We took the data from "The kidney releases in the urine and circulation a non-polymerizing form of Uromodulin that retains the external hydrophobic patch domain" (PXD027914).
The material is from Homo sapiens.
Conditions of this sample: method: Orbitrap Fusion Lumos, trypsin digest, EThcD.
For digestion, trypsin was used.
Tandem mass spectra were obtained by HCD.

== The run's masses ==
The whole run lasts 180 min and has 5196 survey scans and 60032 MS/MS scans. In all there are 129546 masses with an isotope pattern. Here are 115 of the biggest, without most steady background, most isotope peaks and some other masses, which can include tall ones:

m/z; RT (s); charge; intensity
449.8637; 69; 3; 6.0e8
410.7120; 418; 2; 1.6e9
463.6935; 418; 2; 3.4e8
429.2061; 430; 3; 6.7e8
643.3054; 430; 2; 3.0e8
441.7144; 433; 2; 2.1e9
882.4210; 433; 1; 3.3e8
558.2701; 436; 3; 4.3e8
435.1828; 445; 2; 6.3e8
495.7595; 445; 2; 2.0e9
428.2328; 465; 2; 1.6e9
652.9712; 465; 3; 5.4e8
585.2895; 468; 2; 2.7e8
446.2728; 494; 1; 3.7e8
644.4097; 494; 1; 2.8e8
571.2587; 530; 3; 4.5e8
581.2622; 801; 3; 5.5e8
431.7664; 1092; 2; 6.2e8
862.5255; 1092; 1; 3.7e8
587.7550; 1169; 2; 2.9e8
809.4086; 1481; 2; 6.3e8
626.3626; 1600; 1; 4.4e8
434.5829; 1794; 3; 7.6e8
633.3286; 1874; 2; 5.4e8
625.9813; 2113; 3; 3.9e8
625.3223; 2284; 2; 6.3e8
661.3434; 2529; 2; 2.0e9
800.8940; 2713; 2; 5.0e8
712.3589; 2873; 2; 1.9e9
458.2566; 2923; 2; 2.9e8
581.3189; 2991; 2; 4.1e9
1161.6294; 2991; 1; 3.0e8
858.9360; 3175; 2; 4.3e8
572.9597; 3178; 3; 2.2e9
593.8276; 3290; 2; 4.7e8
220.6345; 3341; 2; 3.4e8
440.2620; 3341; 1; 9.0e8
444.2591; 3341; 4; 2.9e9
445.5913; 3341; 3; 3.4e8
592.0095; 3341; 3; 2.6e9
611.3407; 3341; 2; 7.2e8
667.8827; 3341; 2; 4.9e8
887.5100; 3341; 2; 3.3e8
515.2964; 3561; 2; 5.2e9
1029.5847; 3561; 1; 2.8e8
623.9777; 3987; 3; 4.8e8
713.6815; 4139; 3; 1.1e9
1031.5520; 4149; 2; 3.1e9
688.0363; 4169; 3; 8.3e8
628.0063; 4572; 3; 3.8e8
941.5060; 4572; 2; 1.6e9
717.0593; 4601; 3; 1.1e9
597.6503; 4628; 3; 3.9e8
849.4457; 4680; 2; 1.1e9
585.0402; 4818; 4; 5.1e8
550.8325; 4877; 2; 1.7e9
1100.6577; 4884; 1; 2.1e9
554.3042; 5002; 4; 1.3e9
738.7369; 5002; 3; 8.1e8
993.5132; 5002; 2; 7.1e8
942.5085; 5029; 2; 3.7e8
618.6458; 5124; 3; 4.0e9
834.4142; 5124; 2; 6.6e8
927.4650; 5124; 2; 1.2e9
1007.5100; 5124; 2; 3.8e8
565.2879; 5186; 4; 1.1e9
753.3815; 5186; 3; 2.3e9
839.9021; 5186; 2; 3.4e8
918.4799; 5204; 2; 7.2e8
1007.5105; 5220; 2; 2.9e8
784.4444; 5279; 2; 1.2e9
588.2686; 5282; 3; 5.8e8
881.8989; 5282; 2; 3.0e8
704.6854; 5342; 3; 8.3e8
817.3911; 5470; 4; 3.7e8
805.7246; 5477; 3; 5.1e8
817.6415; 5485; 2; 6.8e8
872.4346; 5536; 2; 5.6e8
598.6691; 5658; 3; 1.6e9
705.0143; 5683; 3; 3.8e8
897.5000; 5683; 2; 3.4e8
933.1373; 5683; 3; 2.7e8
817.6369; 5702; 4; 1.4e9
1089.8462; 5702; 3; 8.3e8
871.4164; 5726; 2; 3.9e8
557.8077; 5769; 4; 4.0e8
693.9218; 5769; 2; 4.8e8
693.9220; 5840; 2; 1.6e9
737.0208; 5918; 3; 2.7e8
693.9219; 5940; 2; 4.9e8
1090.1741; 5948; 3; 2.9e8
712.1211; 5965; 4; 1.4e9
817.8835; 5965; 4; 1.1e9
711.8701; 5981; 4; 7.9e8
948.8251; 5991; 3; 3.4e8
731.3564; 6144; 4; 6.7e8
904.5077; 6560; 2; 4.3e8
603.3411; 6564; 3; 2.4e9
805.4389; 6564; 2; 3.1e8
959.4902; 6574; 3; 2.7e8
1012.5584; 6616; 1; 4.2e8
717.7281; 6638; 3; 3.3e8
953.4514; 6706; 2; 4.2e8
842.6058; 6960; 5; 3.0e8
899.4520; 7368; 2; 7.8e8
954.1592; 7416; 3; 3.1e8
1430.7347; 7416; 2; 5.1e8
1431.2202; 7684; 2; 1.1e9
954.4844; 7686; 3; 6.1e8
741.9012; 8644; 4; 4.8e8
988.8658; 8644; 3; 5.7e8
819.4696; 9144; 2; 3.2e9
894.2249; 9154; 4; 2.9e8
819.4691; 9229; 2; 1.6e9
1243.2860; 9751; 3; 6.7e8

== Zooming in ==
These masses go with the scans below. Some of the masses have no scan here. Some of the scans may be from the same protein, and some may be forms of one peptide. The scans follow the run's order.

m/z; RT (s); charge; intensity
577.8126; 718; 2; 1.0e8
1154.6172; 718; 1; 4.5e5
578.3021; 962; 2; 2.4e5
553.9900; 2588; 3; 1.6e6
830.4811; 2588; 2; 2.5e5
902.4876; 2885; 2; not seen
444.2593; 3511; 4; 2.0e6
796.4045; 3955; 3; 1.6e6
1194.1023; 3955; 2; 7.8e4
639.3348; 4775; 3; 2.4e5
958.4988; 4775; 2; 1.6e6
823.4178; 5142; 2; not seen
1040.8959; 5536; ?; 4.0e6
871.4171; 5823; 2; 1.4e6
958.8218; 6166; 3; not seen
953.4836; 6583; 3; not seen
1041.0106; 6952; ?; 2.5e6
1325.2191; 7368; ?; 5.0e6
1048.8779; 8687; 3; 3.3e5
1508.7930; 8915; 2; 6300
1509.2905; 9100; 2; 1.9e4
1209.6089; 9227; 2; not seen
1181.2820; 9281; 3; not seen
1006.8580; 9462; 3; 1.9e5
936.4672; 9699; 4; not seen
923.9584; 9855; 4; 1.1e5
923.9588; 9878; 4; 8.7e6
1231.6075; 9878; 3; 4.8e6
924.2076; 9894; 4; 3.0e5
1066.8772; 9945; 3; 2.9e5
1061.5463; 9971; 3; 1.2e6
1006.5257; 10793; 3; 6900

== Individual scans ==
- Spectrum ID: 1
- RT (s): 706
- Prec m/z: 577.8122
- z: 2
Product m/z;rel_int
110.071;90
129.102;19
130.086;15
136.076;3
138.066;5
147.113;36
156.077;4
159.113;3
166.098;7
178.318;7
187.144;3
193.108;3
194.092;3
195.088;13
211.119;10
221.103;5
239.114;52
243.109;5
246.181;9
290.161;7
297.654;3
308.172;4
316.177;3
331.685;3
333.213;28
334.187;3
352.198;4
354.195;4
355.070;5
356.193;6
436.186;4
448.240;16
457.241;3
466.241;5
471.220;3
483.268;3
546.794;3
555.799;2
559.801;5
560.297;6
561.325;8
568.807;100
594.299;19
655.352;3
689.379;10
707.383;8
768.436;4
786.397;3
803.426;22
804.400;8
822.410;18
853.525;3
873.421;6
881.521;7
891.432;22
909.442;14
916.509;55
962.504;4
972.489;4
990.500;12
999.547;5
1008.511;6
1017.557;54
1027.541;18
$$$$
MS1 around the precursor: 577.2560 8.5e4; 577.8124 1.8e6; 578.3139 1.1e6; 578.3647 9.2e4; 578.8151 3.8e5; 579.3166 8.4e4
Fragment assignments: y1 (147.11), y2 (246.18), y3 (333.21), y4 (448.24), y5 (561.33), y6 (689.38), y7 (803.43), y8 (916.51), y9 (1017.56), b2 (239.11), b3 (352.20), b4 (466.24), b5 (594.30), b5(2+) (297.65), b6 (707.38), b6(2+) (354.20), b7 (822.41), b8 (909.44), b9 (1008.51), y1-H2O (129.10), y1-NH3 (130.09), y7-NH3 (786.40), y9-H2O (999.55), b2-H2O (221.10), b3-H2O (334.19), b7-H2O (804.40), b8-H2O (891.43), b9-H2O (990.50), a2 (211.12), precursor-H2O(2+) (568.81), int(NQ) (243.11), int(LNQ) (356.19), int(TLNQ) (457.24), int(NQID) (471.22), imm. H (110.07)
Peptide call: HTLNQIDSVK
Match probability: 99%
Lower-ranked matches: none
Source protein: Alpha-2-HS-glycoprotein (AHSG, P12763, Bos taurus), a common contaminant

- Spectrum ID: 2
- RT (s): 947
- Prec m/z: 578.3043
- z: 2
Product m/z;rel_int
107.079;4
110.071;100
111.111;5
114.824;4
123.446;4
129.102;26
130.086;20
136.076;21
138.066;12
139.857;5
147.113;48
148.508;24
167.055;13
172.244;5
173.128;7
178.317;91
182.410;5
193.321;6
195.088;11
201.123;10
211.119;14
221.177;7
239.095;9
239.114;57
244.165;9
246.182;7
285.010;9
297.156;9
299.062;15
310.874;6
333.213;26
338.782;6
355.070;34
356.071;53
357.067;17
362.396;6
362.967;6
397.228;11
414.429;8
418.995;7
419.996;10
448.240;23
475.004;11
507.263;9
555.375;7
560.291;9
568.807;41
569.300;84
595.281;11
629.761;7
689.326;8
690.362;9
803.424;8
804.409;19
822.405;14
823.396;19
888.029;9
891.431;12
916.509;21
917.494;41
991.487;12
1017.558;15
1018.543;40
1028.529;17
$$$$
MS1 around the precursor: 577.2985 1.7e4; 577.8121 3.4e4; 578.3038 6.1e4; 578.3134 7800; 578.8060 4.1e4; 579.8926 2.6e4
Against scan 1, the neutral mass is about 0.98 Da heavier. Shared peaks include that scan's b2, y1, y2, y3 and y4. Moved by the same mass: that scan's b5 to 595.28, b7 to 823.40, y6 to 690.36, y7 to 804.41, y8 to 917.49.
Fragment assignments: y1 (147.11), y2 (246.18), y3 (333.21), y4 (448.24), y6 (690.36), y7 (804.41), y8 (917.49), y9 (1018.54), b2 (239.11), b5 (595.28), b7 (823.40), y1-H2O (129.10), y1-NH3 (130.09), b9-H2O (991.49), a2 (211.12), precursor-H2O(2+) (569.30), imm. H (110.07)
Peptide call: HTLNQ[+0.9840]IDSVK
Match probability: 55%
Lower-ranked matches: HTLN[+0.9840]QIDSVK - 45%
The site of the modification is ambiguous.
Source protein: Alpha-2-HS-glycoprotein (AHSG, P12763, Bos taurus), a common contaminant

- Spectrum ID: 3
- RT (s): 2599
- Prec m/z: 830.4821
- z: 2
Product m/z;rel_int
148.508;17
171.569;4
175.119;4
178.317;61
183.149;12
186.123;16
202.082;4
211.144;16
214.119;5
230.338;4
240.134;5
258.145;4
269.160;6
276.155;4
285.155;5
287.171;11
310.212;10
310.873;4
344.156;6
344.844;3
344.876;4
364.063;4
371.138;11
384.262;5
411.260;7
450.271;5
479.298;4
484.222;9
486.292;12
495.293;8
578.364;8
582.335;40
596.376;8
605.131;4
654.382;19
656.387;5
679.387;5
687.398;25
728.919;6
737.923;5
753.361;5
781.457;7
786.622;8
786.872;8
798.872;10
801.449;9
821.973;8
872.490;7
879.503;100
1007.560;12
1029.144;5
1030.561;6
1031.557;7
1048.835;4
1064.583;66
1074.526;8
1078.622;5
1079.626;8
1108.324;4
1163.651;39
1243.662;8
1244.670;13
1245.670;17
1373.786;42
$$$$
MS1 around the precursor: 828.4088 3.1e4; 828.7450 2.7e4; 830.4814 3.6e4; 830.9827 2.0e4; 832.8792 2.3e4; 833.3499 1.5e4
Fragment assignments: y1 (175.12), y6 (582.34), y9 (879.50), y10 (1007.56), y11 (1064.58), y12 (1163.65), y14 (1373.79), y14(2+) (687.40), y15(2+) (737.92), b2 (186.12), b3 (287.17), b6 (596.38), b8 (781.46), b11 (1078.62), y15-H2O(2+) (728.92), b3-H2O (269.16), b5-H2O (479.30), b6-H2O (578.36), precursor-NH3(2+) (821.97), int(PI-CO) (183.15), int(PI) (211.14), int(VGQ) (285.16), int(PIV) (310.21), int(TPIV) (411.26), int(PIVGQ) (495.29)
Peptide call: GKTPIVGQPSIPGGPVR
Match probability: 99%
Lower-ranked matches: none
Source protein: Alpha-2-HS-glycoprotein (AHSG, P12763, Bos taurus), a common contaminant

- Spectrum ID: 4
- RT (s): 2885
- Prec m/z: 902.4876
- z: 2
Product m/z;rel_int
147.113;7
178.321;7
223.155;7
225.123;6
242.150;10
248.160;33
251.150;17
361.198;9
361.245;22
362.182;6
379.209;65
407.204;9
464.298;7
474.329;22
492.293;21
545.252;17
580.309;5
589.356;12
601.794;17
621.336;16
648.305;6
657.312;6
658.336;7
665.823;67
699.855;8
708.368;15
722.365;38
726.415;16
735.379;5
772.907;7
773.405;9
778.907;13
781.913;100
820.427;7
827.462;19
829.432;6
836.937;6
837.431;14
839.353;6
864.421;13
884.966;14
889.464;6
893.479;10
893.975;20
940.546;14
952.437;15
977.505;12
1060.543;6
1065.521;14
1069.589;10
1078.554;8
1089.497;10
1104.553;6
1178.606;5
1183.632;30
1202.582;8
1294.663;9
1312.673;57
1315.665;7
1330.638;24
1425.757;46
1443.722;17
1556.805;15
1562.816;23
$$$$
Fragment assignments: y1 (147.11), y2 (248.16), y3 (361.25), y4 (474.33), y5 (589.36), y6 (726.42), y7 (827.46), y8 (940.55), y9 (1069.59), y10 (1183.63), y11 (1312.67), y12 (1425.76), y13 (1562.82), y13(2+) (781.91), b2 (242.15), b3 (379.21), b4 (492.29), b5 (621.34), b6 (735.38), b7 (864.42), b8 (977.51), b9 (1078.55), b11 (1330.64), b11(2+) (665.82), b12 (1443.72), b12(2+) (722.37), b13 (1556.81), b13(2+) (778.91), b14(2+) (829.43), y11-H2O (1294.66), y13-H2O(2+) (772.91), y13-NH3(2+) (773.41), y14-H2O(2+) (836.94), y14-NH3(2+) (837.43), b2-NH3 (225.12), b3-H2O (361.20), b3-NH3 (362.18), b9-H2O (1060.54), b11-NH3(2+) (657.31), b14-H2O(2+) (820.43), a4 (464.30), precursor-H2O(2+) (893.48), precursor-NH3(2+) (893.98), int(HL-CO) (223.16), int(HL) (251.15)
Peptide call: LQHLENELTHDIITK
Match probability: 99%
Lower-ranked matches: none
Source protein: Alpha-1-antitrypsin (SERPINA1, P01009)

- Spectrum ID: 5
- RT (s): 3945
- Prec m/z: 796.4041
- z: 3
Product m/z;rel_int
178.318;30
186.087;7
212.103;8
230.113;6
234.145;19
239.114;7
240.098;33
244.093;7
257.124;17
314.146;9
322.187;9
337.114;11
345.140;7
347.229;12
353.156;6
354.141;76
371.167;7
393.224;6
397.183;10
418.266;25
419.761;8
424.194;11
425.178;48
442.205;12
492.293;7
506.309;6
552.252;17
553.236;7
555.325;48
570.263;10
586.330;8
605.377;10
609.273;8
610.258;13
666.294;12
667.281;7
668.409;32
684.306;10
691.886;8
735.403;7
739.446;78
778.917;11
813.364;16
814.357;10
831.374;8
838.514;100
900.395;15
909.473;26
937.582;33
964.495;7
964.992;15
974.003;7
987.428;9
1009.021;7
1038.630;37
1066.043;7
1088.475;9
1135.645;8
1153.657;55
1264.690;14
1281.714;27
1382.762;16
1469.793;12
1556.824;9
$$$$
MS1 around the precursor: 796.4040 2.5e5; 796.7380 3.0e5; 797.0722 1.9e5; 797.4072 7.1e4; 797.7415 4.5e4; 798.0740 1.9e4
Fragment assignments: y2 (234.15), y3 (347.23), y4 (418.27), y5 (555.33), y6 (668.41), y7 (739.45), y8 (838.51), y8(2+) (419.76), y9 (937.58), y10 (1038.63), y11 (1153.66), y12 (1281.71), y13 (1382.76), y13(2+) (691.89), y14 (1469.79), y14(2+) (735.40), y15 (1556.82), y15(2+) (778.92), y18(2+) (909.47), y20(2+) (1009.02), y21(2+) (1066.04), b2 (257.12), b3 (371.17), b4 (442.21), b5 (570.26), b7 (684.31), b8 (831.37), y11-H2O (1135.65), y12-NH3 (1264.69), y19-H2O(2+) (964.50), y19-NH3(2+) (964.99), b2-H2O (239.11), b2-NH3 (240.10), b3-H2O (353.16), b3-NH3 (354.14), b4-H2O (424.19), b4-NH3 (425.18), b5-H2O (552.25), b5-NH3 (553.24), b6-H2O (609.27), b6-NH3 (610.26), b7-H2O (666.29), b7-NH3 (667.28), b8-H2O (813.36), b9-H2O (900.40), b10-H2O (987.43), b11-H2O (1088.48), int(NA) (186.09), int(TQ-H2O) (212.10), int(TQ) (230.11), int(QD) (244.09), int(QNA) (314.15), int(ALH) (322.19), int(TQD) (345.14), int(ALHA) (393.22)
Peptide call: QQNAQGGFSSTQDTVVALHALSK
Match probability: 99%
Lower-ranked matches: none
Source protein: Alpha-2-macroglobulin (A2M, P01023)

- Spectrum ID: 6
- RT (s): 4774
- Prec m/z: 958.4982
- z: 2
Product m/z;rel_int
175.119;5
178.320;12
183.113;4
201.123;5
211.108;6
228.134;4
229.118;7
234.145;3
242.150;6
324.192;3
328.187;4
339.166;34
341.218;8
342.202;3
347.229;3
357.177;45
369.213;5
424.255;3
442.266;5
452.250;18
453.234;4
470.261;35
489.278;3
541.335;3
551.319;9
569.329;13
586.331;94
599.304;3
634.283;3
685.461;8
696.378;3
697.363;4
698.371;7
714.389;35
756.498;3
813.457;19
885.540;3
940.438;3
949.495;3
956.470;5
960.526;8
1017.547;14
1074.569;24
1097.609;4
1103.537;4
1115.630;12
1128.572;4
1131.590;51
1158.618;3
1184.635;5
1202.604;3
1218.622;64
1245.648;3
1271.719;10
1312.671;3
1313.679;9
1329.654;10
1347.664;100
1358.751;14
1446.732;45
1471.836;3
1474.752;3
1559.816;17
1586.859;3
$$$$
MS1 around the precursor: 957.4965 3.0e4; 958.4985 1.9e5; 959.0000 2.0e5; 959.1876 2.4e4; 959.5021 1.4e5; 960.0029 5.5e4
Fragment assignments: y2 (234.15), y3 (347.23), y6 (685.46), y7 (756.50), y8 (885.54), y10 (1115.63), y12 (1271.72), y13 (1358.75), y14 (1471.84), y15 (1586.86), precursor-H2O(2+) (949.50)
Peptide call: SNGADLSGVTEEAPLKLSK
Match probability: 90%
Lower-ranked matches: none
Source protein: Alpha-1-antitrypsin (SERPINA1, P01009)

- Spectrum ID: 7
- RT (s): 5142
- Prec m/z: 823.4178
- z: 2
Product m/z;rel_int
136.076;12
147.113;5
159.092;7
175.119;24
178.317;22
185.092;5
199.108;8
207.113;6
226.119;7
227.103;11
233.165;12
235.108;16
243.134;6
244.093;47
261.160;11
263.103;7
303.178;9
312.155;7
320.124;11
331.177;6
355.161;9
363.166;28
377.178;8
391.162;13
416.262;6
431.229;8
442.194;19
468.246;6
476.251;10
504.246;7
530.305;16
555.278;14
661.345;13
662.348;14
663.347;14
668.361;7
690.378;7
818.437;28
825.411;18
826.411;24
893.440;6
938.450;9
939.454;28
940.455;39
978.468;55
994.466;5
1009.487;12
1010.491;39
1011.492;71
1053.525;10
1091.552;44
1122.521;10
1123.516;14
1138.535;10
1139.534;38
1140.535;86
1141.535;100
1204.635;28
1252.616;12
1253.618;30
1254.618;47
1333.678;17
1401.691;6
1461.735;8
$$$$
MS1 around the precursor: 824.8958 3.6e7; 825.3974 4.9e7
Fragment assignments: y1 (175.12), y3 (377.18), y6 (690.38), y8 (818.44), y9 (978.47), y10 (1091.55), y11 (1204.64), y12 (1333.68), y13 (1461.74), b2 (185.09), b4 (442.19), b5 (555.28), b6 (668.36), b11-NH3 (1139.53), b12-NH3 (1252.62), int(PQE) (355.16), int(PQEL) (468.25)
Peptide call: SPQELLC[+57.0215]GASLISDR
Match probability: 99%
Lower-ranked matches: none
Source protein: Prothrombin (F2, P00734)

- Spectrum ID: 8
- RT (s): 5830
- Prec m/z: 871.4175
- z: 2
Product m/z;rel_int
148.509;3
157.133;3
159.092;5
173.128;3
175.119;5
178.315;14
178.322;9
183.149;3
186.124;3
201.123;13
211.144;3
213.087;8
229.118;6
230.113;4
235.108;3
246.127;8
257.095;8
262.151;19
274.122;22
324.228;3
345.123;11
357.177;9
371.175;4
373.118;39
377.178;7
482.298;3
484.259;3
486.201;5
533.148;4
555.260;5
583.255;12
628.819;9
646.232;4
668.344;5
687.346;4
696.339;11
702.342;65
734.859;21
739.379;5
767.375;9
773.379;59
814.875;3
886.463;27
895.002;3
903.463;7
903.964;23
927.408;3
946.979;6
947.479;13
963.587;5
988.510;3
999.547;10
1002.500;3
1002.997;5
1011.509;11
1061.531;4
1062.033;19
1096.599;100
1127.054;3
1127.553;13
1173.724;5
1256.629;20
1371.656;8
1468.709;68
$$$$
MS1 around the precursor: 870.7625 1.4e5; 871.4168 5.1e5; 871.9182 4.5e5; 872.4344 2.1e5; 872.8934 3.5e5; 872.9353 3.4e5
Fragment assignments: y1 (175.12), y2 (262.15), y3 (377.18), y6 (702.34), y7 (773.38), y8 (886.46), y9 (999.55), y10 (1096.60), y11 (1256.63), y11(2+) (628.82), y12 (1371.66), y13 (1468.71), y13(2+) (734.86), y14(2+) (814.88), b2 (274.12), b3 (371.18), b4 (486.20), b5 (646.23), a2 (246.13), int(PL-CO) (183.15), int(LN[+0.9840]-CO) (201.12), int(PL) (211.14), int(PD) (213.09), int(LN[+0.9840]) (229.12), int(PLL) (324.23), int(C[+57.0215]PD) (373.12), int(C[+57.0215]PLL) (484.26), int(C[+57.0215]PDC[+57.0215]) (533.15), int(PDC[+57.0215]PL) (583.26), int(PDC[+57.0215]PLL) (696.34)
Peptide call: LC[+57.0215]PDC[+57.0215]PLLAPLN[+0.9840]DSR
Match probability: 95%
Lower-ranked matches: none
Source protein: Alpha-2-HS-glycoprotein (AHSG, P12763, Bos taurus), a common contaminant

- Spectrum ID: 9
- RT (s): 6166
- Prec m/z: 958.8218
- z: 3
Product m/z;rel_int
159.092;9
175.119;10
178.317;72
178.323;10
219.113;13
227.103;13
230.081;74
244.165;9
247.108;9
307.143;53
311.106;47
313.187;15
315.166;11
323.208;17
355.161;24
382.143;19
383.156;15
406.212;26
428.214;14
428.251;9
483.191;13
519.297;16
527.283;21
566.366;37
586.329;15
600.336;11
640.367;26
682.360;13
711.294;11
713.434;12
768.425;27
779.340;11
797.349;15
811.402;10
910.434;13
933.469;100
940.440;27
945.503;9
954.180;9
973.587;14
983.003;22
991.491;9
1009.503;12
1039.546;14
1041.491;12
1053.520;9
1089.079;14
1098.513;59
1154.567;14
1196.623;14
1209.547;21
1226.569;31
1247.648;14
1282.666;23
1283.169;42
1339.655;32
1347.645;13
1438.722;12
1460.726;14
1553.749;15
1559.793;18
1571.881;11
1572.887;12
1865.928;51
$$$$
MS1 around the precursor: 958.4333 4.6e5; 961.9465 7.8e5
Fragment assignments: y2 (307.14), y3 (406.21), y4 (519.30), y5 (682.36), y6 (811.40), y7 (940.44), y8 (1041.49), y9 (1098.51), y10 (1226.57), y11 (1339.66), y12 (1438.72), y13 (1553.75), y16 (1865.93), y16(2+) (933.47), y17(2+) (983.00), y18(2+) (1039.55), y19(2+) (1089.08), y21(2+) (1196.62), y23(2+) (1282.67), b2 (311.11), b3 (382.14), b4 (483.19), b7 (797.35), b8 (910.43), b9 (1009.50), y10-NH3 (1209.55), b2-CH4SO (247.11), b7-H2O (779.34), b9-CH4SO (945.50), b9-H2O (991.49), int(PSK) (313.19), int(SQV) (315.17), int(PSKD) (428.21), int(SQVL) (428.25), int(PSKDV) (527.28), int(PSKDVL) (640.37), y23(2+) M+1 (1283.17)
Peptide call: YM[+15.9949]ATSQVLVPSKDVLQGTEEYLVC[+57.0215]K
Match probability: 90%
Lower-ranked matches: none

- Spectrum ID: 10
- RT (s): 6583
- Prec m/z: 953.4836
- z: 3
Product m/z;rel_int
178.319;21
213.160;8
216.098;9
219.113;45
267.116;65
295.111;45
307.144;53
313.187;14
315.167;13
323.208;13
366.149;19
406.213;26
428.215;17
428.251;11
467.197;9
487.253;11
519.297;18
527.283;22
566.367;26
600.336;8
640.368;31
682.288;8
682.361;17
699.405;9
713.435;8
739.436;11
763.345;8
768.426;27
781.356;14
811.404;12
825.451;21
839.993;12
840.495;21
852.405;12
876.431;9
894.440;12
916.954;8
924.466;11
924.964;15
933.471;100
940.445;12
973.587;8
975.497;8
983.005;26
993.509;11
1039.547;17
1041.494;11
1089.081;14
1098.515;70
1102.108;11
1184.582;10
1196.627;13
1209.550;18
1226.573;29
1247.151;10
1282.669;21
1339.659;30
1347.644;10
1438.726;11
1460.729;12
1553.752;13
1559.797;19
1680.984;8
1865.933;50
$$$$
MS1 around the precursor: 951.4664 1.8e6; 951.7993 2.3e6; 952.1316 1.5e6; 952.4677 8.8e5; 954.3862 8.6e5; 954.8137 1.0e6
Relative to scan 9, this peptide measures about 16.01 Da lighter. Recurring here: that scan's y13, y16, y16(2+), y17(2+), y18(2+), y19(2+), y21(2+) and y23(2+). Shifted by that mass: scan 9's b9 to 993.51.
Fragment assignments: y2 (307.14), y3 (406.21), y4 (519.30), y5 (682.36), y6 (811.40), y7 (940.45), y8 (1041.49), y9 (1098.52), y10 (1226.57), y11 (1339.66), y12 (1438.73), y13 (1553.75), y16 (1865.93), y16(2+) (933.47), y17(2+) (983.01), y18(2+) (1039.55), y19(2+) (1089.08), y21(2+) (1196.63), y22(2+) (1247.15), y23(2+) (1282.67), b2 (295.11), b3 (366.15), b4 (467.20), b6 (682.29), b7 (781.36), b8 (894.44), b9 (993.51), y10-NH3 (1209.55), y16-H2O(2+) (924.47), y16-NH3(2+) (924.96), b7-H2O (763.35), b8-H2O (876.43), b9-H2O (975.50), a2 (267.12), int(VL) (213.16), int(SQ) (216.10), int(PSK) (313.19), int(SQV) (315.17), int(PSKD) (428.22), int(SQVL) (428.25), int(PSKDV) (527.28), int(PSKDVL) (640.37)
Peptide call: YMATSQVLVPSKDVLQGTEEYLVC[+57.0215]K
Match probability: 99%
Lower-ranked matches: none

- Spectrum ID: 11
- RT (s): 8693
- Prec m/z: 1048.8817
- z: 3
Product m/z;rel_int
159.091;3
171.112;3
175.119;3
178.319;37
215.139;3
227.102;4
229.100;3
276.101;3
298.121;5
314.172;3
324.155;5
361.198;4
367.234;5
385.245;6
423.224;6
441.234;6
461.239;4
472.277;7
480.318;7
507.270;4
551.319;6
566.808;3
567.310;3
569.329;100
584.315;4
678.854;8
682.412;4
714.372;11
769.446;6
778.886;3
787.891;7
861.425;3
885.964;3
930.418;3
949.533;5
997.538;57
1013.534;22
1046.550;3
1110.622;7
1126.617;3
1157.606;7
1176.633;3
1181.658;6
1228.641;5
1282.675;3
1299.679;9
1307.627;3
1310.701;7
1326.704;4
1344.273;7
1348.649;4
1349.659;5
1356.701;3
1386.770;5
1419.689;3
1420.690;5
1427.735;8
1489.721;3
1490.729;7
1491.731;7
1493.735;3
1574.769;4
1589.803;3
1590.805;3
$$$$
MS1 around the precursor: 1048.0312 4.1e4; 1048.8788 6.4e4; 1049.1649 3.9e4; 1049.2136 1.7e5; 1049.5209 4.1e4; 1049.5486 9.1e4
Fragment assignments: y4 (472.28), y5 (569.33), y6 (682.41), y7 (769.45), y9 (997.54), y10 (1110.62), y11 (1181.66), y12 (1310.70), b2 (171.11), b4 (385.25), b11 (1157.61), b12 (1228.64), b13 (1299.68), b14 (1356.70), b14(2+) (678.85), b15 (1427.74), b15(2+) (714.37), b16 (1574.77), b16(2+) (787.89), b17(2+) (861.43), y5-H2O (551.32), y16-H2O(2+) (885.96), b4-H2O (367.23), b5-H2O (480.32), b16-H2O(2+) (778.89), int(LT) (215.14), int(PE) (227.10), int(PM) (229.10), int(GAM[+15.9949]) (276.10), int(LEA) (314.17), int(PPE) (324.16), int(PPEV) (423.22), int(FLEA) (461.24)
Peptide call: AVLTIDEKGTEAAGAM[+15.9949]FLEAIPMSIPPEVK
Match probability: 99%
Lower-ranked matches: none
Source protein: Alpha-1-antitrypsin (SERPINA1, P01009)

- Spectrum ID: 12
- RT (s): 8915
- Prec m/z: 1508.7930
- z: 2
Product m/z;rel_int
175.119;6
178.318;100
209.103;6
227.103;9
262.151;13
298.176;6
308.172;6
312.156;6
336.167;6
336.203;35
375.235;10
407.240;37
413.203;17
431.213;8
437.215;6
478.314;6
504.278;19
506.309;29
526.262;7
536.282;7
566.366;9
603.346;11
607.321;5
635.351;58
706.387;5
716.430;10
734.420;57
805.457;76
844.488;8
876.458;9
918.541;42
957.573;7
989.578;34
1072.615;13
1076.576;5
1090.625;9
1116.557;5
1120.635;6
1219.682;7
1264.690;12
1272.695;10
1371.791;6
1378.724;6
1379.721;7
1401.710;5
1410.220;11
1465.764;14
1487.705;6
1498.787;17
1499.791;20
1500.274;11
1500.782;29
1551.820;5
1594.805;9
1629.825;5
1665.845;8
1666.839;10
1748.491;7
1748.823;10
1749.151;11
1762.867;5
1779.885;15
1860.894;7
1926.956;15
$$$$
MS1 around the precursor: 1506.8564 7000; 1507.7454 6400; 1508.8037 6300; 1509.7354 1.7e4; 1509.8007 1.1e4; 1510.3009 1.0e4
Fragment assignments: y1 (175.12), y2 (262.15), y3 (375.24), y4 (504.28), y5 (603.35), y6 (716.43), y7 (844.49), y8 (957.57), y9 (1120.64), y11 (1264.69), y12 (1378.72), y13 (1465.76), y14 (1594.81), y15 (1665.85), y16 (1779.89), y17 (1926.96), b3 (336.20), b4 (407.24), b5 (506.31), b6 (635.35), b7 (734.42), b8 (805.46), b9 (918.54), b10 (989.58), b11 (1090.63), b15 (1551.82), y16-NH3 (1762.87), b11-H2O (1072.62), b12-H2O (1219.68), a5 (478.31), precursor-H2O(2+) (1499.79), precursor-NH3(2+) (1500.27), int(HA) (209.10), int(VHA) (308.17), int(HAVE) (437.22), y12 M+1 (1379.72), precursor-NH3(2+) M+1 (1500.78), y15 M+1 (1666.84)
Peptide call: VVHAVEVALATFNAESNGSYLQLVEISR
Match probability: 99%
Lower-ranked matches: none
Source protein: Alpha-2-HS-glycoprotein (AHSG, P12763, Bos taurus), a common contaminant

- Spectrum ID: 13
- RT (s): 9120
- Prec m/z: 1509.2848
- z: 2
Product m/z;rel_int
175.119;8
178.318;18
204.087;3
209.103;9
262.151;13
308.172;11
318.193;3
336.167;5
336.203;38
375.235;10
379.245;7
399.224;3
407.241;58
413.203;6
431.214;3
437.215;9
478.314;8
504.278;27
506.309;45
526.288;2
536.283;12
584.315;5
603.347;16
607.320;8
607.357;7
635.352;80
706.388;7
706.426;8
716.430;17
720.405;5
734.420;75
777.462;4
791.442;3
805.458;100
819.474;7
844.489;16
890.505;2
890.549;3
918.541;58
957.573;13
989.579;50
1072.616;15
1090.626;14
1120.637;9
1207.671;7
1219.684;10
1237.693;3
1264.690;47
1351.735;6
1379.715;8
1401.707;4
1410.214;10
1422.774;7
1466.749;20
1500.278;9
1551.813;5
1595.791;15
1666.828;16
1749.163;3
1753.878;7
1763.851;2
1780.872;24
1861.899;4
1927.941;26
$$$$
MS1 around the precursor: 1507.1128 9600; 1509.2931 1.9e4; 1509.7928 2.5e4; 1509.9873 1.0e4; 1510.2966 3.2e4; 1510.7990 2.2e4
Relative to scan 12, this peptide measures about 0.98 Da heavier. The peaks in common include scan 12's y3, y4, y5, y6, y7, y8, y9 and y11. Moved by the same mass: scan 12's y12 to 1379.72, y13 to 1466.75, y14 to 1595.79, y15 to 1666.83, y16 to 1780.87.
Fragment assignments: y1 (175.12), y2 (262.15), y3 (375.24), y4 (504.28), y5 (603.35), y6 (716.43), y7 (844.49), y8 (957.57), y9 (1120.64), y10 (1207.67), y11 (1264.69), y12 (1379.72), y13 (1466.75), y14 (1595.79), y15 (1666.83), y16 (1780.87), y17 (1927.94), y26(2+) (1410.21), b3 (336.20), b4 (407.24), b5 (506.31), b6 (635.35), b7 (734.42), b8 (805.46), b9 (918.54), b10 (989.58), b11 (1090.63), b12 (1237.69), b13 (1351.74), b14 (1422.77), b15 (1551.81), b17 (1753.88), y16-NH3 (1763.85), y26-NH3(2+) (1401.71), b3-H2O (318.19), b11-H2O (1072.62), b12-H2O (1219.68), a4 (379.25), a5 (478.31), a6 (607.36), a7 (706.43), a8 (777.46), a9 (890.55), precursor-H2O(2+) (1500.28), int(HA) (209.10), int(VHA) (308.17), int(AVEV) (399.22), int(HAVE) (437.22)
Peptide call: VVHAVEVALATFNAESN[+0.9840]GSYLQLVEISR
Match probability: 99%
Lower-ranked matches: none
Source protein: Alpha-2-HS-glycoprotein (AHSG, P12763, Bos taurus), a common contaminant

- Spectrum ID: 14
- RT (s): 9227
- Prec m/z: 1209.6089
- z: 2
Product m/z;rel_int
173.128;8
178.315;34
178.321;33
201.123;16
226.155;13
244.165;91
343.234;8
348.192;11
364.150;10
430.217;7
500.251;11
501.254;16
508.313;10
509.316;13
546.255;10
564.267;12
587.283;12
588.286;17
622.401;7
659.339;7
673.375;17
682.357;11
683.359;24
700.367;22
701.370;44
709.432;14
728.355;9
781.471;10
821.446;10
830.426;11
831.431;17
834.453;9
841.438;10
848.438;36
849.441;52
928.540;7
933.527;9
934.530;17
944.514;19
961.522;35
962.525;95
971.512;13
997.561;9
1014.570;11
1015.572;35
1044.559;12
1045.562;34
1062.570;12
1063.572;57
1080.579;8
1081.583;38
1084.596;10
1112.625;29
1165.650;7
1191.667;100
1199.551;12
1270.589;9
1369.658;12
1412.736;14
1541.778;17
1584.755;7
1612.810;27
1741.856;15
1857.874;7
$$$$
Fragment assignments: y2 (244.17), y3 (343.23), y8 (834.45), y9 (971.51), y10 (1084.60), y13 (1412.74), y14 (1541.78), y15 (1612.81), y16 (1741.86), b2 (201.12), b3 (348.19), b5 (564.27), b14 (1584.76), b17 (1857.87), y2-H2O (226.16), b5-H2O (546.26), b6-H2O (659.34), a2 (173.13), int(FTD) (364.15)
Peptide call: SLFTDLEAENDVLHCVAFAVPK
Match probability: 99%
Lower-ranked matches: none
Source protein: Alpha-2-macroglobulin (A2M, P01023)

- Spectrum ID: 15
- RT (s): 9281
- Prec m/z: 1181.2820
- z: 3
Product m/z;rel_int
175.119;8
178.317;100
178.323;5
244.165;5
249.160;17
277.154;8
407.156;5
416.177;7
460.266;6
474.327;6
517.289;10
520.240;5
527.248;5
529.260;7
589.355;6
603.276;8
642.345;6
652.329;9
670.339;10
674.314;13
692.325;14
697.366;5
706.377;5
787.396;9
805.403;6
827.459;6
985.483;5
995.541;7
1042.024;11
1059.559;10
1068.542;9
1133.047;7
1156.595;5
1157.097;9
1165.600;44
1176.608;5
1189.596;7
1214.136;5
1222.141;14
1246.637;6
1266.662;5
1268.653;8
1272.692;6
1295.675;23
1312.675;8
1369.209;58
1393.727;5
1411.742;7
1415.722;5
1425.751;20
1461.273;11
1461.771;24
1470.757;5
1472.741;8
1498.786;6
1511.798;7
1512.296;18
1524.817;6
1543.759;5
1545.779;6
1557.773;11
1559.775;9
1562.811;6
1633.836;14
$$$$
Relative to scan 4, this peptide measures about 1737.86 Da heavier. The peaks in common include that scan's y4, y5, y7, y11, y12 and y13.
Fragment assignments: y4 (474.33), y5 (589.36), y7 (827.46), y11 (1312.68), y12 (1425.75), y13 (1562.81), y18(2+) (1059.56), y20(2+) (1165.60), y21(2+) (1222.14), y22(2+) (1295.68), y23(2+) (1369.21), y25(2+) (1461.27), y26(2+) (1511.80), b2 (277.15), b5 (520.24), b7 (692.33), b8 (805.40), y13-NH3 (1545.78), y20-H2O(2+) (1156.60), y20-NH3(2+) (1157.10), b6-H2O (603.28), b7-H2O (674.31), b8-H2O (787.40), a2 (249.16), int(PDEGK) (527.25), y25(2+) M+1 (1461.77), y26(2+) M+1 (1512.30)
Peptide call: YLGN[+0.9840]ATAIFFLPDEGKLQHLENELTHDIITK
Match probability: 95%
Lower-ranked matches: none
Source protein: Alpha-1-antitrypsin (SERPINA1, P01009)

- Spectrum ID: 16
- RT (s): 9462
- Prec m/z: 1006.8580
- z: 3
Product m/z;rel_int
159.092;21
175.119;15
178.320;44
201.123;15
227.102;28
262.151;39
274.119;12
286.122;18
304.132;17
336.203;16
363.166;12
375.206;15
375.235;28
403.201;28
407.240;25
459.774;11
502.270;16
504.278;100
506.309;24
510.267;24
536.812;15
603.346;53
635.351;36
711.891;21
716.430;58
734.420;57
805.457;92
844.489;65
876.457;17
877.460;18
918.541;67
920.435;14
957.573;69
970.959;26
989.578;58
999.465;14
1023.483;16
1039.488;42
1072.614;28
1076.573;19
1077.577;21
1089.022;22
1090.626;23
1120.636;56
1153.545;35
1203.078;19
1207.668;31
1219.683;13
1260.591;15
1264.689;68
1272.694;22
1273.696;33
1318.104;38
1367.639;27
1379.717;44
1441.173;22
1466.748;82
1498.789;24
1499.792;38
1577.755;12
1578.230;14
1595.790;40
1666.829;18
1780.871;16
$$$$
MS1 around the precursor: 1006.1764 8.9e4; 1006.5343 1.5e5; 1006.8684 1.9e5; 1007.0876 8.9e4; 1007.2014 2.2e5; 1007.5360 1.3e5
Fragment assignments: y1 (175.12), y2 (262.15), y3 (375.24), y4 (504.28), y5 (603.35), y6 (716.43), y7 (844.49), y8 (957.57), y9 (1120.64), y10 (1207.67), y11 (1264.69), y12 (1379.72), y13 (1466.75), y14 (1595.79), y15 (1666.83), y16 (1780.87), b3 (336.20), b4 (407.24), b5 (506.31), b6 (635.35), b7 (734.42), b8 (805.46), b9 (918.54), b9(2+) (459.77), b10 (989.58), b11 (1090.63), b14(2+) (711.89), b11-H2O (1072.61), b11-H2O(2+) (536.81), b12-H2O (1219.68), int(IS) (201.12), int(TFN) (363.17)
Peptide call: VVHAVEVALATFNAESN[+0.9840]GSYLQLVEISR as its M+1 isotope
Match probability: 90%
Lower-ranked matches: none
Source protein: Alpha-2-HS-glycoprotein (AHSG, P12763, Bos taurus), a common contaminant

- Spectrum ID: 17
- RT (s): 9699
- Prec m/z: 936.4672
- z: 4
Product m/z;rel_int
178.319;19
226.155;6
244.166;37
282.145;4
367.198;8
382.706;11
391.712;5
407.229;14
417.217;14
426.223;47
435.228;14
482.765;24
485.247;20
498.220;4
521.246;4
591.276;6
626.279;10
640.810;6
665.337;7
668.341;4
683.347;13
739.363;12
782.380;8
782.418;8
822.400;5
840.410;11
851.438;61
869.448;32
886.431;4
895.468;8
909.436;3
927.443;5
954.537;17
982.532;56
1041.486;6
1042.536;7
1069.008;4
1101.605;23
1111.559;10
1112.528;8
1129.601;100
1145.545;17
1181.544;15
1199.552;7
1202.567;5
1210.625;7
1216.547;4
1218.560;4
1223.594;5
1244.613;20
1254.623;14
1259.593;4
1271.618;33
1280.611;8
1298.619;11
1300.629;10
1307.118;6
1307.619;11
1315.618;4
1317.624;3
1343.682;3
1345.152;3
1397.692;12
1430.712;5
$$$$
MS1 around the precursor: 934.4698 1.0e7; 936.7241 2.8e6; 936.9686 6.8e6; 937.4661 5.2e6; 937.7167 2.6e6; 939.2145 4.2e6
Fragment assignments: no ion series assigned
Peptide call: none found

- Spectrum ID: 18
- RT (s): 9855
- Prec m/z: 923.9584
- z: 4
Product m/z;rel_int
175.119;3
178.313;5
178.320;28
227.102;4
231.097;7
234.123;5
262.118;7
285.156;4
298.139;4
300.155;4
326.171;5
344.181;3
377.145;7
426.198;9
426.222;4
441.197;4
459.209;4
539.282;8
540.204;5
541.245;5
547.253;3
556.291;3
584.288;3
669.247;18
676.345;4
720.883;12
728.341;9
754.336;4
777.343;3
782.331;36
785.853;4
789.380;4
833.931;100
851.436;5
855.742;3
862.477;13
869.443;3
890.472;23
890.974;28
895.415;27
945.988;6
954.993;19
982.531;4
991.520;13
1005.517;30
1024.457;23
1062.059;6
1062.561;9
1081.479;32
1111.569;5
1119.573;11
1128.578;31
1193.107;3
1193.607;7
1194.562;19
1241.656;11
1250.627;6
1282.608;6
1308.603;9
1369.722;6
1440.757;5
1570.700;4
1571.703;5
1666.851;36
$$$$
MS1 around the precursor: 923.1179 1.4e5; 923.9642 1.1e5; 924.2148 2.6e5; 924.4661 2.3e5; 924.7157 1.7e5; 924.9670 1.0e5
Fragment assignments: y1 (175.12), y7 (862.48), y8 (991.52), y9 (1128.58), y10 (1241.66), y11 (1369.72), y12 (1440.76), y12(2+) (720.88), y14 (1666.85), y14(2+) (833.93), y14(3+) (556.29), y15(2+) (890.47), y16(2+) (954.99), y17(2+) (1005.52), y18(2+) (1062.06), y19(2+) (1119.57), y20(2+) (1193.11), b5 (540.20), b6 (669.25), b7 (782.33), b8 (895.42), b9 (1024.46), b10 (1081.48), b10(2+) (541.25), b11 (1194.56), b12 (1308.60), b13(2+) (728.34), b14 (1570.70), b14(2+) (785.85), y16-H2O(2+) (945.99), b14-NH3(2+) (777.34), a7 (754.34), int(PE) (227.10), int(TE) (231.10), int(NF-CO) (234.12), int(NF) (262.12), int(GLN) (285.16), int(PEA) (298.14), int(LEG) (300.16), int(LTE-H2O) (326.17), int(LTE) (344.18), int(NFN[+0.9840]) (377.15), int(PEAQ) (426.20), int(N[+0.9840]LTE) (459.21), int(PEAQI) (539.28), int(PEAQIH) (676.35), y15(2+) M+1 (890.97), y18(2+) M+1 (1062.56), y20(2+) M+1 (1193.61), b14 M+1 (1571.70)
Peptide call: ADTHDEILEGLNFN[+0.9840]LTEIPEAQIHEGFQELLR
Match probability: 99%
Lower-ranked matches: none
Source protein: Alpha-1-antitrypsin (SERPINA1, P01009)

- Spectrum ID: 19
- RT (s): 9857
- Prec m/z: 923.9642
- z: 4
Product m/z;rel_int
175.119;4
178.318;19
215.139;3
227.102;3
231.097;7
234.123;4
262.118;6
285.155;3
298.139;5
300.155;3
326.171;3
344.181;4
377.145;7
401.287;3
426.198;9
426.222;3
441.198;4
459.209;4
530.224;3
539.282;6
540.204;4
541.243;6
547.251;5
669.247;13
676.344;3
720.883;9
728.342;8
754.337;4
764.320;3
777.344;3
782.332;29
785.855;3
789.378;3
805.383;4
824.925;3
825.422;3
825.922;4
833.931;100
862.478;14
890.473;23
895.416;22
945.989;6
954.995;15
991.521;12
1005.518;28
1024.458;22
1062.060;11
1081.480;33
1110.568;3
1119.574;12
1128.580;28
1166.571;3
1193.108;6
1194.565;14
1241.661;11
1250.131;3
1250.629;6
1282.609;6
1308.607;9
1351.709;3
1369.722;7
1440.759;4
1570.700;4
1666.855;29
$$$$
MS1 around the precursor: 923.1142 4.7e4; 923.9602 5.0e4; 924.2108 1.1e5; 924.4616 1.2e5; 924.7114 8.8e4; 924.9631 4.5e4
Same precursor as scan 18 and at about the same time. Recurring here: that scan's y14, y14(2+), y15(2+), y16(2+), y17(2+), y18(2+), y19(2+) and y20(2+).
Fragment assignments: y1 (175.12), y3 (401.29), y7 (862.48), y8 (991.52), y9 (1128.58), y10 (1241.66), y11 (1369.72), y12 (1440.76), y12(2+) (720.88), y14 (1666.86), y14(2+) (833.93), y15(2+) (890.47), y16(2+) (955.00), y17(2+) (1005.52), y18(2+) (1062.06), y19(2+) (1119.57), y20(2+) (1193.11), y21(2+) (1250.13), b5 (540.20), b6 (669.25), b7 (782.33), b8 (895.42), b9 (1024.46), b10 (1081.48), b10(2+) (541.24), b11 (1194.57), b12 (1308.61), b13(2+) (728.34), b14 (1570.70), b14(2+) (785.86), y9-H2O (1110.57), y11-H2O (1351.71), y14-H2O(2+) (824.93), y14-NH3(2+) (825.42), y16-H2O(2+) (945.99), b7-H2O (764.32), b14-NH3(2+) (777.34), a7 (754.34), a11 (1166.57), int(LT) (215.14), int(PE) (227.10), int(TE) (231.10), int(NF-CO) (234.12), int(NF) (262.12), int(GLN) (285.16), int(PEA) (298.14), int(LEG) (300.16), int(LTE-H2O) (326.17), int(LTE) (344.18), int(NFN[+0.9840]) (377.15), int(PEAQ) (426.20), int(N[+0.9840]LTE) (459.21), int(PEAQI) (539.28), int(PEAQIH) (676.34), y14-NH3(2+) M+1 (825.92), y21(2+) M+1 (1250.63)
Peptide call: ADTHDEILEGLNFN[+0.9840]LTEIPEAQIHEGFQELLR
Match probability: 90%
Lower-ranked matches: none
Source protein: Alpha-1-antitrypsin (SERPINA1, P01009)

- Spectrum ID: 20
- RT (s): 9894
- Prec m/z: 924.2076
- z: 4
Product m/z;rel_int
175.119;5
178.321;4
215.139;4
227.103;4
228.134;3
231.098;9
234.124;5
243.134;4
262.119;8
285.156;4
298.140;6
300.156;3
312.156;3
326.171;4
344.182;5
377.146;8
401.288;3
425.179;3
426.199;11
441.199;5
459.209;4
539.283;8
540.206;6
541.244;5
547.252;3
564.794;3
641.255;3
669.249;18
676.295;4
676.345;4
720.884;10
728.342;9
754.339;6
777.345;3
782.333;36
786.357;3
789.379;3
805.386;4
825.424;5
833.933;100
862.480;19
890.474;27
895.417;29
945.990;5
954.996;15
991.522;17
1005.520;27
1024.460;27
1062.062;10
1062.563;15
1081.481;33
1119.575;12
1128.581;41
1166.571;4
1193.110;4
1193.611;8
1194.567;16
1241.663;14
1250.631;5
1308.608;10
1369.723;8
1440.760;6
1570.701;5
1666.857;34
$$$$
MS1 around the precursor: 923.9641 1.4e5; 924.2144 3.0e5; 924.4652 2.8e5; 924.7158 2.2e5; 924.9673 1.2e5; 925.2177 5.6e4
Fragment assignments: y1 (175.12), y3 (401.29), y7 (862.48), y8 (991.52), y9 (1128.58), y9(2+) (564.79), y10 (1241.66), y11 (1369.72), y12 (1440.76), y12(2+) (720.88), y14 (1666.86), y14(2+) (833.93), y15(2+) (890.47), y16(2+) (955.00), y17(2+) (1005.52), y18(2+) (1062.06), y19(2+) (1119.58), y20(2+) (1193.11), b4 (425.18), b5 (540.21), b6 (669.25), b7 (782.33), b8 (895.42), b9 (1024.46), b10 (1081.48), b10(2+) (541.24), b11 (1194.57), b12 (1308.61), b13(2+) (728.34), b14 (1570.70), y14-NH3(2+) (825.42), y16-H2O(2+) (945.99), b14-NH3(2+) (777.35), a6 (641.26), a7 (754.34), a11 (1166.57), int(LT) (215.14), int(PE) (227.10), int(LN) (228.13), int(TE) (231.10), int(NF-CO) (234.12), int(EI) (243.13), int(NF) (262.12), int(GLN) (285.16), int(PEA) (298.14), int(LEG) (300.16), int(LTE-H2O) (326.17), int(LTE) (344.18), int(NFN[+0.9840]) (377.15), int(PEAQ) (426.20), int(N[+0.9840]LTE) (459.21), int(PEAQI) (539.28), int(PEAQIH) (676.35), y18(2+) M+1 (1062.56), y20(2+) M+1 (1193.61)
Peptide call: ADTHDEILEGLNFN[+0.9840]LTEIPEAQIHEGFQELLR as its M+1 isotope
Match probability: 90%
Lower-ranked matches: none
Source protein: Alpha-1-antitrypsin (SERPINA1, P01009)

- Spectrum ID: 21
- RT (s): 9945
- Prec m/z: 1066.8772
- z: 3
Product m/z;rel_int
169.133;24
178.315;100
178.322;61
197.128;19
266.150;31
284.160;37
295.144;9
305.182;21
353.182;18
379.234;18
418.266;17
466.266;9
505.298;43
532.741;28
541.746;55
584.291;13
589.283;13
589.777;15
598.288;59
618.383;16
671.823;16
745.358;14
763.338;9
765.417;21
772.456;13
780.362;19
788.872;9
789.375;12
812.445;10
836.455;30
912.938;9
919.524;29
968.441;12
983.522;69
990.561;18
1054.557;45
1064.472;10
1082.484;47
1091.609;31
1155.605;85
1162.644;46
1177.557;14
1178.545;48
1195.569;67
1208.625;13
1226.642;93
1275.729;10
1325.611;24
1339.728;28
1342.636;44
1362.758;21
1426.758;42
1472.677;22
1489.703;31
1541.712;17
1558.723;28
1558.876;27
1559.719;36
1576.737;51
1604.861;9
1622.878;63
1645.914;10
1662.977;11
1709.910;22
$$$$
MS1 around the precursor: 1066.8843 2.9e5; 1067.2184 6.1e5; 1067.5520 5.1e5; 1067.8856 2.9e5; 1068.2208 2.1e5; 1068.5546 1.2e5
Fragment assignments: y3 (305.18), y4 (418.27), y5 (505.30), y6 (618.38), y7 (765.42), y8 (836.46), y9 (983.52), y10 (1054.56), y11 (1155.61), y12 (1226.64), y13 (1339.73), y14 (1426.76), y16 (1622.88), y17 (1709.91), b7 (780.36), b9 (968.44), b10 (1082.48), b10(2+) (541.75), b11 (1195.57), b11(2+) (598.29), b12 (1342.64), b12(2+) (671.82), b13 (1489.70), b13(2+) (745.36), b14 (1576.74), b14(2+) (788.87), y8-CH4SO (772.46), y9-CH4SO (919.52), y10-CH4SO (990.56), y11-CH4SO (1091.61), y12-CH4SO (1162.64), y12-H2O (1208.63), y13-CH4SO (1275.73), y14-CH4SO (1362.76), y16-CH4SO (1558.88), y16-H2O (1604.86), y17-CH4SO (1645.91), b7-NH3 (763.34), b10-H2O (1064.47), b10-H2O(2+) (532.74), b11-H2O (1177.56), b11-NH3 (1178.55), b11-H2O(2+) (589.28), b11-NH3(2+) (589.78), b12-NH3 (1325.61), b13-NH3 (1472.68), b14-H2O (1558.72), b14-NH3 (1559.72), int(PV-CO) (169.13), int(PV) (197.13), int(SPV-H2O) (266.15), int(SPV) (284.16), int(FF) (295.14), b14(2+) M+1 (789.38)
Peptide call: QLAHQSN[+0.9840]STNIFFSPVSIATAFAM[+15.9949]LSLGTK
Match probability: 70%
Lower-ranked matches: QLAHQ[+0.9840]SNSTNIFFSPVSIATAFAM[+15.9949]LSLGTK - 20%
The site of the modification is ambiguous.
Source protein: Alpha-1-antitrypsin (SERPINA1, P01009)

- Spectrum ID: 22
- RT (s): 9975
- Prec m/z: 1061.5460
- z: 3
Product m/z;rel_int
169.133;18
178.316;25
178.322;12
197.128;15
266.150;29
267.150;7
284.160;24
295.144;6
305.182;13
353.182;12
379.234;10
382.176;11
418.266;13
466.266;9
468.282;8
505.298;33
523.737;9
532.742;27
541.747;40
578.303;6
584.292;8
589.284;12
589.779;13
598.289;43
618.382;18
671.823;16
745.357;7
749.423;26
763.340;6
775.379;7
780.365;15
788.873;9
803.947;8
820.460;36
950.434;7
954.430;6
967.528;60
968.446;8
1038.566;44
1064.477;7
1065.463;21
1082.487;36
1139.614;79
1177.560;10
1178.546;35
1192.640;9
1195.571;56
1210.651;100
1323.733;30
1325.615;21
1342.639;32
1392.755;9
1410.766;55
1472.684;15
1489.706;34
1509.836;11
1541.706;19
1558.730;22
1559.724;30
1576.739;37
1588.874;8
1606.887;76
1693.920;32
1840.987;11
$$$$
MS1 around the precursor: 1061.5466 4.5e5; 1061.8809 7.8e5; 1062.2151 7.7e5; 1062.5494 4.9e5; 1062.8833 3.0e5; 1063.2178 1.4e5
Fragment assignments: y3 (305.18), y4 (418.27), y5 (505.30), y6 (618.38), y7 (749.42), y8 (820.46), y9 (967.53), y10 (1038.57), y11 (1139.61), y12 (1210.65), y13 (1323.73), y14 (1410.77), y15 (1509.84), y16 (1606.89), y16(2+) (803.95), y17 (1693.92), y18 (1840.99), b5 (578.30), b7 (780.37), b9 (968.45), b10 (1082.49), b10(2+) (541.75), b11 (1195.57), b11(2+) (598.29), b12 (1342.64), b12(2+) (671.82), b13 (1489.71), b13(2+) (745.36), b14 (1576.74), b14(2+) (788.87), y12-H2O (1192.64), y14-H2O (1392.76), y16-H2O (1588.87), b7-NH3 (763.34), b7-NH3(2+) (382.18), b9-H2O (950.43), b10-H2O (1064.48), b10-NH3 (1065.46), b10-H2O(2+) (532.74), b11-H2O (1177.56), b11-NH3 (1178.55), b11-H2O(2+) (589.28), b11-NH3(2+) (589.78), b12-NH3 (1325.62), b13-NH3 (1472.68), b14-H2O (1558.73), b14-NH3 (1559.72), int(PV-CO) (169.13), int(PV) (197.13), int(SPV-H2O) (266.15), int(FF-CO) (267.15), int(SPV) (284.16), int(FF) (295.14), int(PVSIA) (468.28)
Peptide call: QLAHQSN[+0.9840]STNIFFSPVSIATAFAMLSLGTK
Match probability: 90%
Lower-ranked matches: none
Source protein: Alpha-1-antitrypsin (SERPINA1, P01009)

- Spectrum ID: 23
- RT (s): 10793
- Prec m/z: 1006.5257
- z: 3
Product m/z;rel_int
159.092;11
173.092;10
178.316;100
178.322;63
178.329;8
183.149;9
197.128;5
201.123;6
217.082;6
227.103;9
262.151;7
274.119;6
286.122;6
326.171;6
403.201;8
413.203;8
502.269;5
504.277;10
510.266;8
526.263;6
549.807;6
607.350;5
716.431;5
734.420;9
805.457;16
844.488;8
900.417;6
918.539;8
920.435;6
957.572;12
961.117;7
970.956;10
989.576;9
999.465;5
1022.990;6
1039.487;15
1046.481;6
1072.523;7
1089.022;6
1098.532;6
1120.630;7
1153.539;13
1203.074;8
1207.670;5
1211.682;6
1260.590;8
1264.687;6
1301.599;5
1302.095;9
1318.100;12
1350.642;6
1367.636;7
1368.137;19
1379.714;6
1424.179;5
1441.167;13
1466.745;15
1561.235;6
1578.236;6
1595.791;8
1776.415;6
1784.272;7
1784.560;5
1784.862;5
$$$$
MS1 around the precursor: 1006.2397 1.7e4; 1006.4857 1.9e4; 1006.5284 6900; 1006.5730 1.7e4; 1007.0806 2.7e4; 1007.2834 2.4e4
Same neutral mass as scan 13, at another charge, but 28 min later. The peaks in common include that scan's y7, y8, y9, y10, y11, y12, y13 and y14.
Fragment assignments: y2 (262.15), y4 (504.28), y6 (716.43), y7 (844.49), y8 (957.57), y9 (1120.63), y10 (1207.67), y11 (1264.69), y12 (1379.71), y13 (1466.75), y14 (1595.79), b7 (734.42), b8 (805.46), b9 (918.54), b10 (989.58)
Peptide call: VVHAVEVALATFNAESN[+0.9840]GSYLQLVEISR
Match probability: 99%
Lower-ranked matches: none
Source protein: Alpha-2-HS-glycoprotein (AHSG, P12763, Bos taurus), a common contaminant

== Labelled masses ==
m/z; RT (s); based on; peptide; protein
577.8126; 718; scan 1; HTLNQIDSVK; AHSG of Bos taurus, a contaminant
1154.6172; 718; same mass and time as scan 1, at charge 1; HTLNQIDSVK; AHSG of Bos taurus, a contaminant
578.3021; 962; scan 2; HTLNQ[+0.9840]IDSVK (site uncertain); AHSG of Bos taurus, a contaminant
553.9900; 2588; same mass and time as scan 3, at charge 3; GKTPIVGQPSIPGGPVR; AHSG of Bos taurus, a contaminant
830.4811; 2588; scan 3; GKTPIVGQPSIPGGPVR; AHSG of Bos taurus, a contaminant
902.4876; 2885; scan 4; LQHLENELTHDIITK; SERPINA1
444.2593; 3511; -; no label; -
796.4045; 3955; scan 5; QQNAQGGFSSTQDTVVALHALSK; A2M
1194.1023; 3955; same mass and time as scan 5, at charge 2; QQNAQGGFSSTQDTVVALHALSK; A2M
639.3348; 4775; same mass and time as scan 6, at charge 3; SNGADLSGVTEEAPLKLSK; SERPINA1
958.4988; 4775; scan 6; SNGADLSGVTEEAPLKLSK; SERPINA1
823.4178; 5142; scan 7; SPQELLC[+57.0215]GASLISDR; F2
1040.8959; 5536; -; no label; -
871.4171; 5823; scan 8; LC[+57.0215]PDC[+57.0215]PLLAPLN[+0.9840]DSR; AHSG of Bos taurus, a contaminant
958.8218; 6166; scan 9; YM[+15.9949]ATSQVLVPSKDVLQGTEEYLVC[+57.0215]K; -
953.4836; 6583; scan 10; YMATSQVLVPSKDVLQGTEEYLVC[+57.0215]K; -
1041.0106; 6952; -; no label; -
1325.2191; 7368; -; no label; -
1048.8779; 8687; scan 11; AVLTIDEKGTEAAGAM[+15.9949]FLEAIPMSIPPEVK; SERPINA1
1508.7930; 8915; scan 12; VVHAVEVALATFNAESNGSYLQLVEISR; AHSG of Bos taurus, a contaminant
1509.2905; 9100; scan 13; VVHAVEVALATFNAESN[+0.9840]GSYLQLVEISR; AHSG of Bos taurus, a contaminant
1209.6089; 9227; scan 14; SLFTDLEAENDVLHCVAFAVPK; A2M
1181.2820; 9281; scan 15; YLGN[+0.9840]ATAIFFLPDEGKLQHLENELTHDIITK; SERPINA1
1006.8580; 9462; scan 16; VVHAVEVALATFNAESN[+0.9840]GSYLQLVEISR as its M+1 isotope; AHSG of Bos taurus, a contaminant
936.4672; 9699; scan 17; no label; -
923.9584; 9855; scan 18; ADTHDEILEGLNFN[+0.9840]LTEIPEAQIHEGFQELLR; SERPINA1
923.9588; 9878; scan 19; ADTHDEILEGLNFN[+0.9840]LTEIPEAQIHEGFQELLR; SERPINA1
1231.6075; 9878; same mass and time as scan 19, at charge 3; ADTHDEILEGLNFN[+0.9840]LTEIPEAQIHEGFQELLR; SERPINA1
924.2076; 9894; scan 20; ADTHDEILEGLNFN[+0.9840]LTEIPEAQIHEGFQELLR as its M+1 isotope; SERPINA1
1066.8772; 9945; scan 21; QLAHQSN[+0.9840]STNIFFSPVSIATAFAM[+15.9949]LSLGTK (site uncertain); SERPINA1
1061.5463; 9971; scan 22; QLAHQSN[+0.9840]STNIFFSPVSIATAFAMLSLGTK; SERPINA1
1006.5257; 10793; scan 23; VVHAVEVALATFNAESN[+0.9840]GSYLQLVEISR; AHSG of Bos taurus, a contaminant

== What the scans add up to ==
- Scans 1, 2, 3, 8, 12, 13, 16 and 23: 4 peptides of Alpha-2-HS-glycoprotein (AHSG, P12763, Bos taurus), a common contaminant. These scans cover residues 58-67, 145-187 and 332-348 of its 359 residues.
- Scans 4, 6, 11, 15, 18, 19, 20, 21 and 22: 6 peptides of Alpha-1-antitrypsin (SERPINA1, P01009). These scans cover residues 64-125, 268-298, 337-355 and 360-389 of its 418 residues.
- Scans 5 and 14: 2 peptides of Alpha-2-macroglobulin (A2M, P01023). These scans cover residues 72-93 and 1241-1263 of its 1474 residues.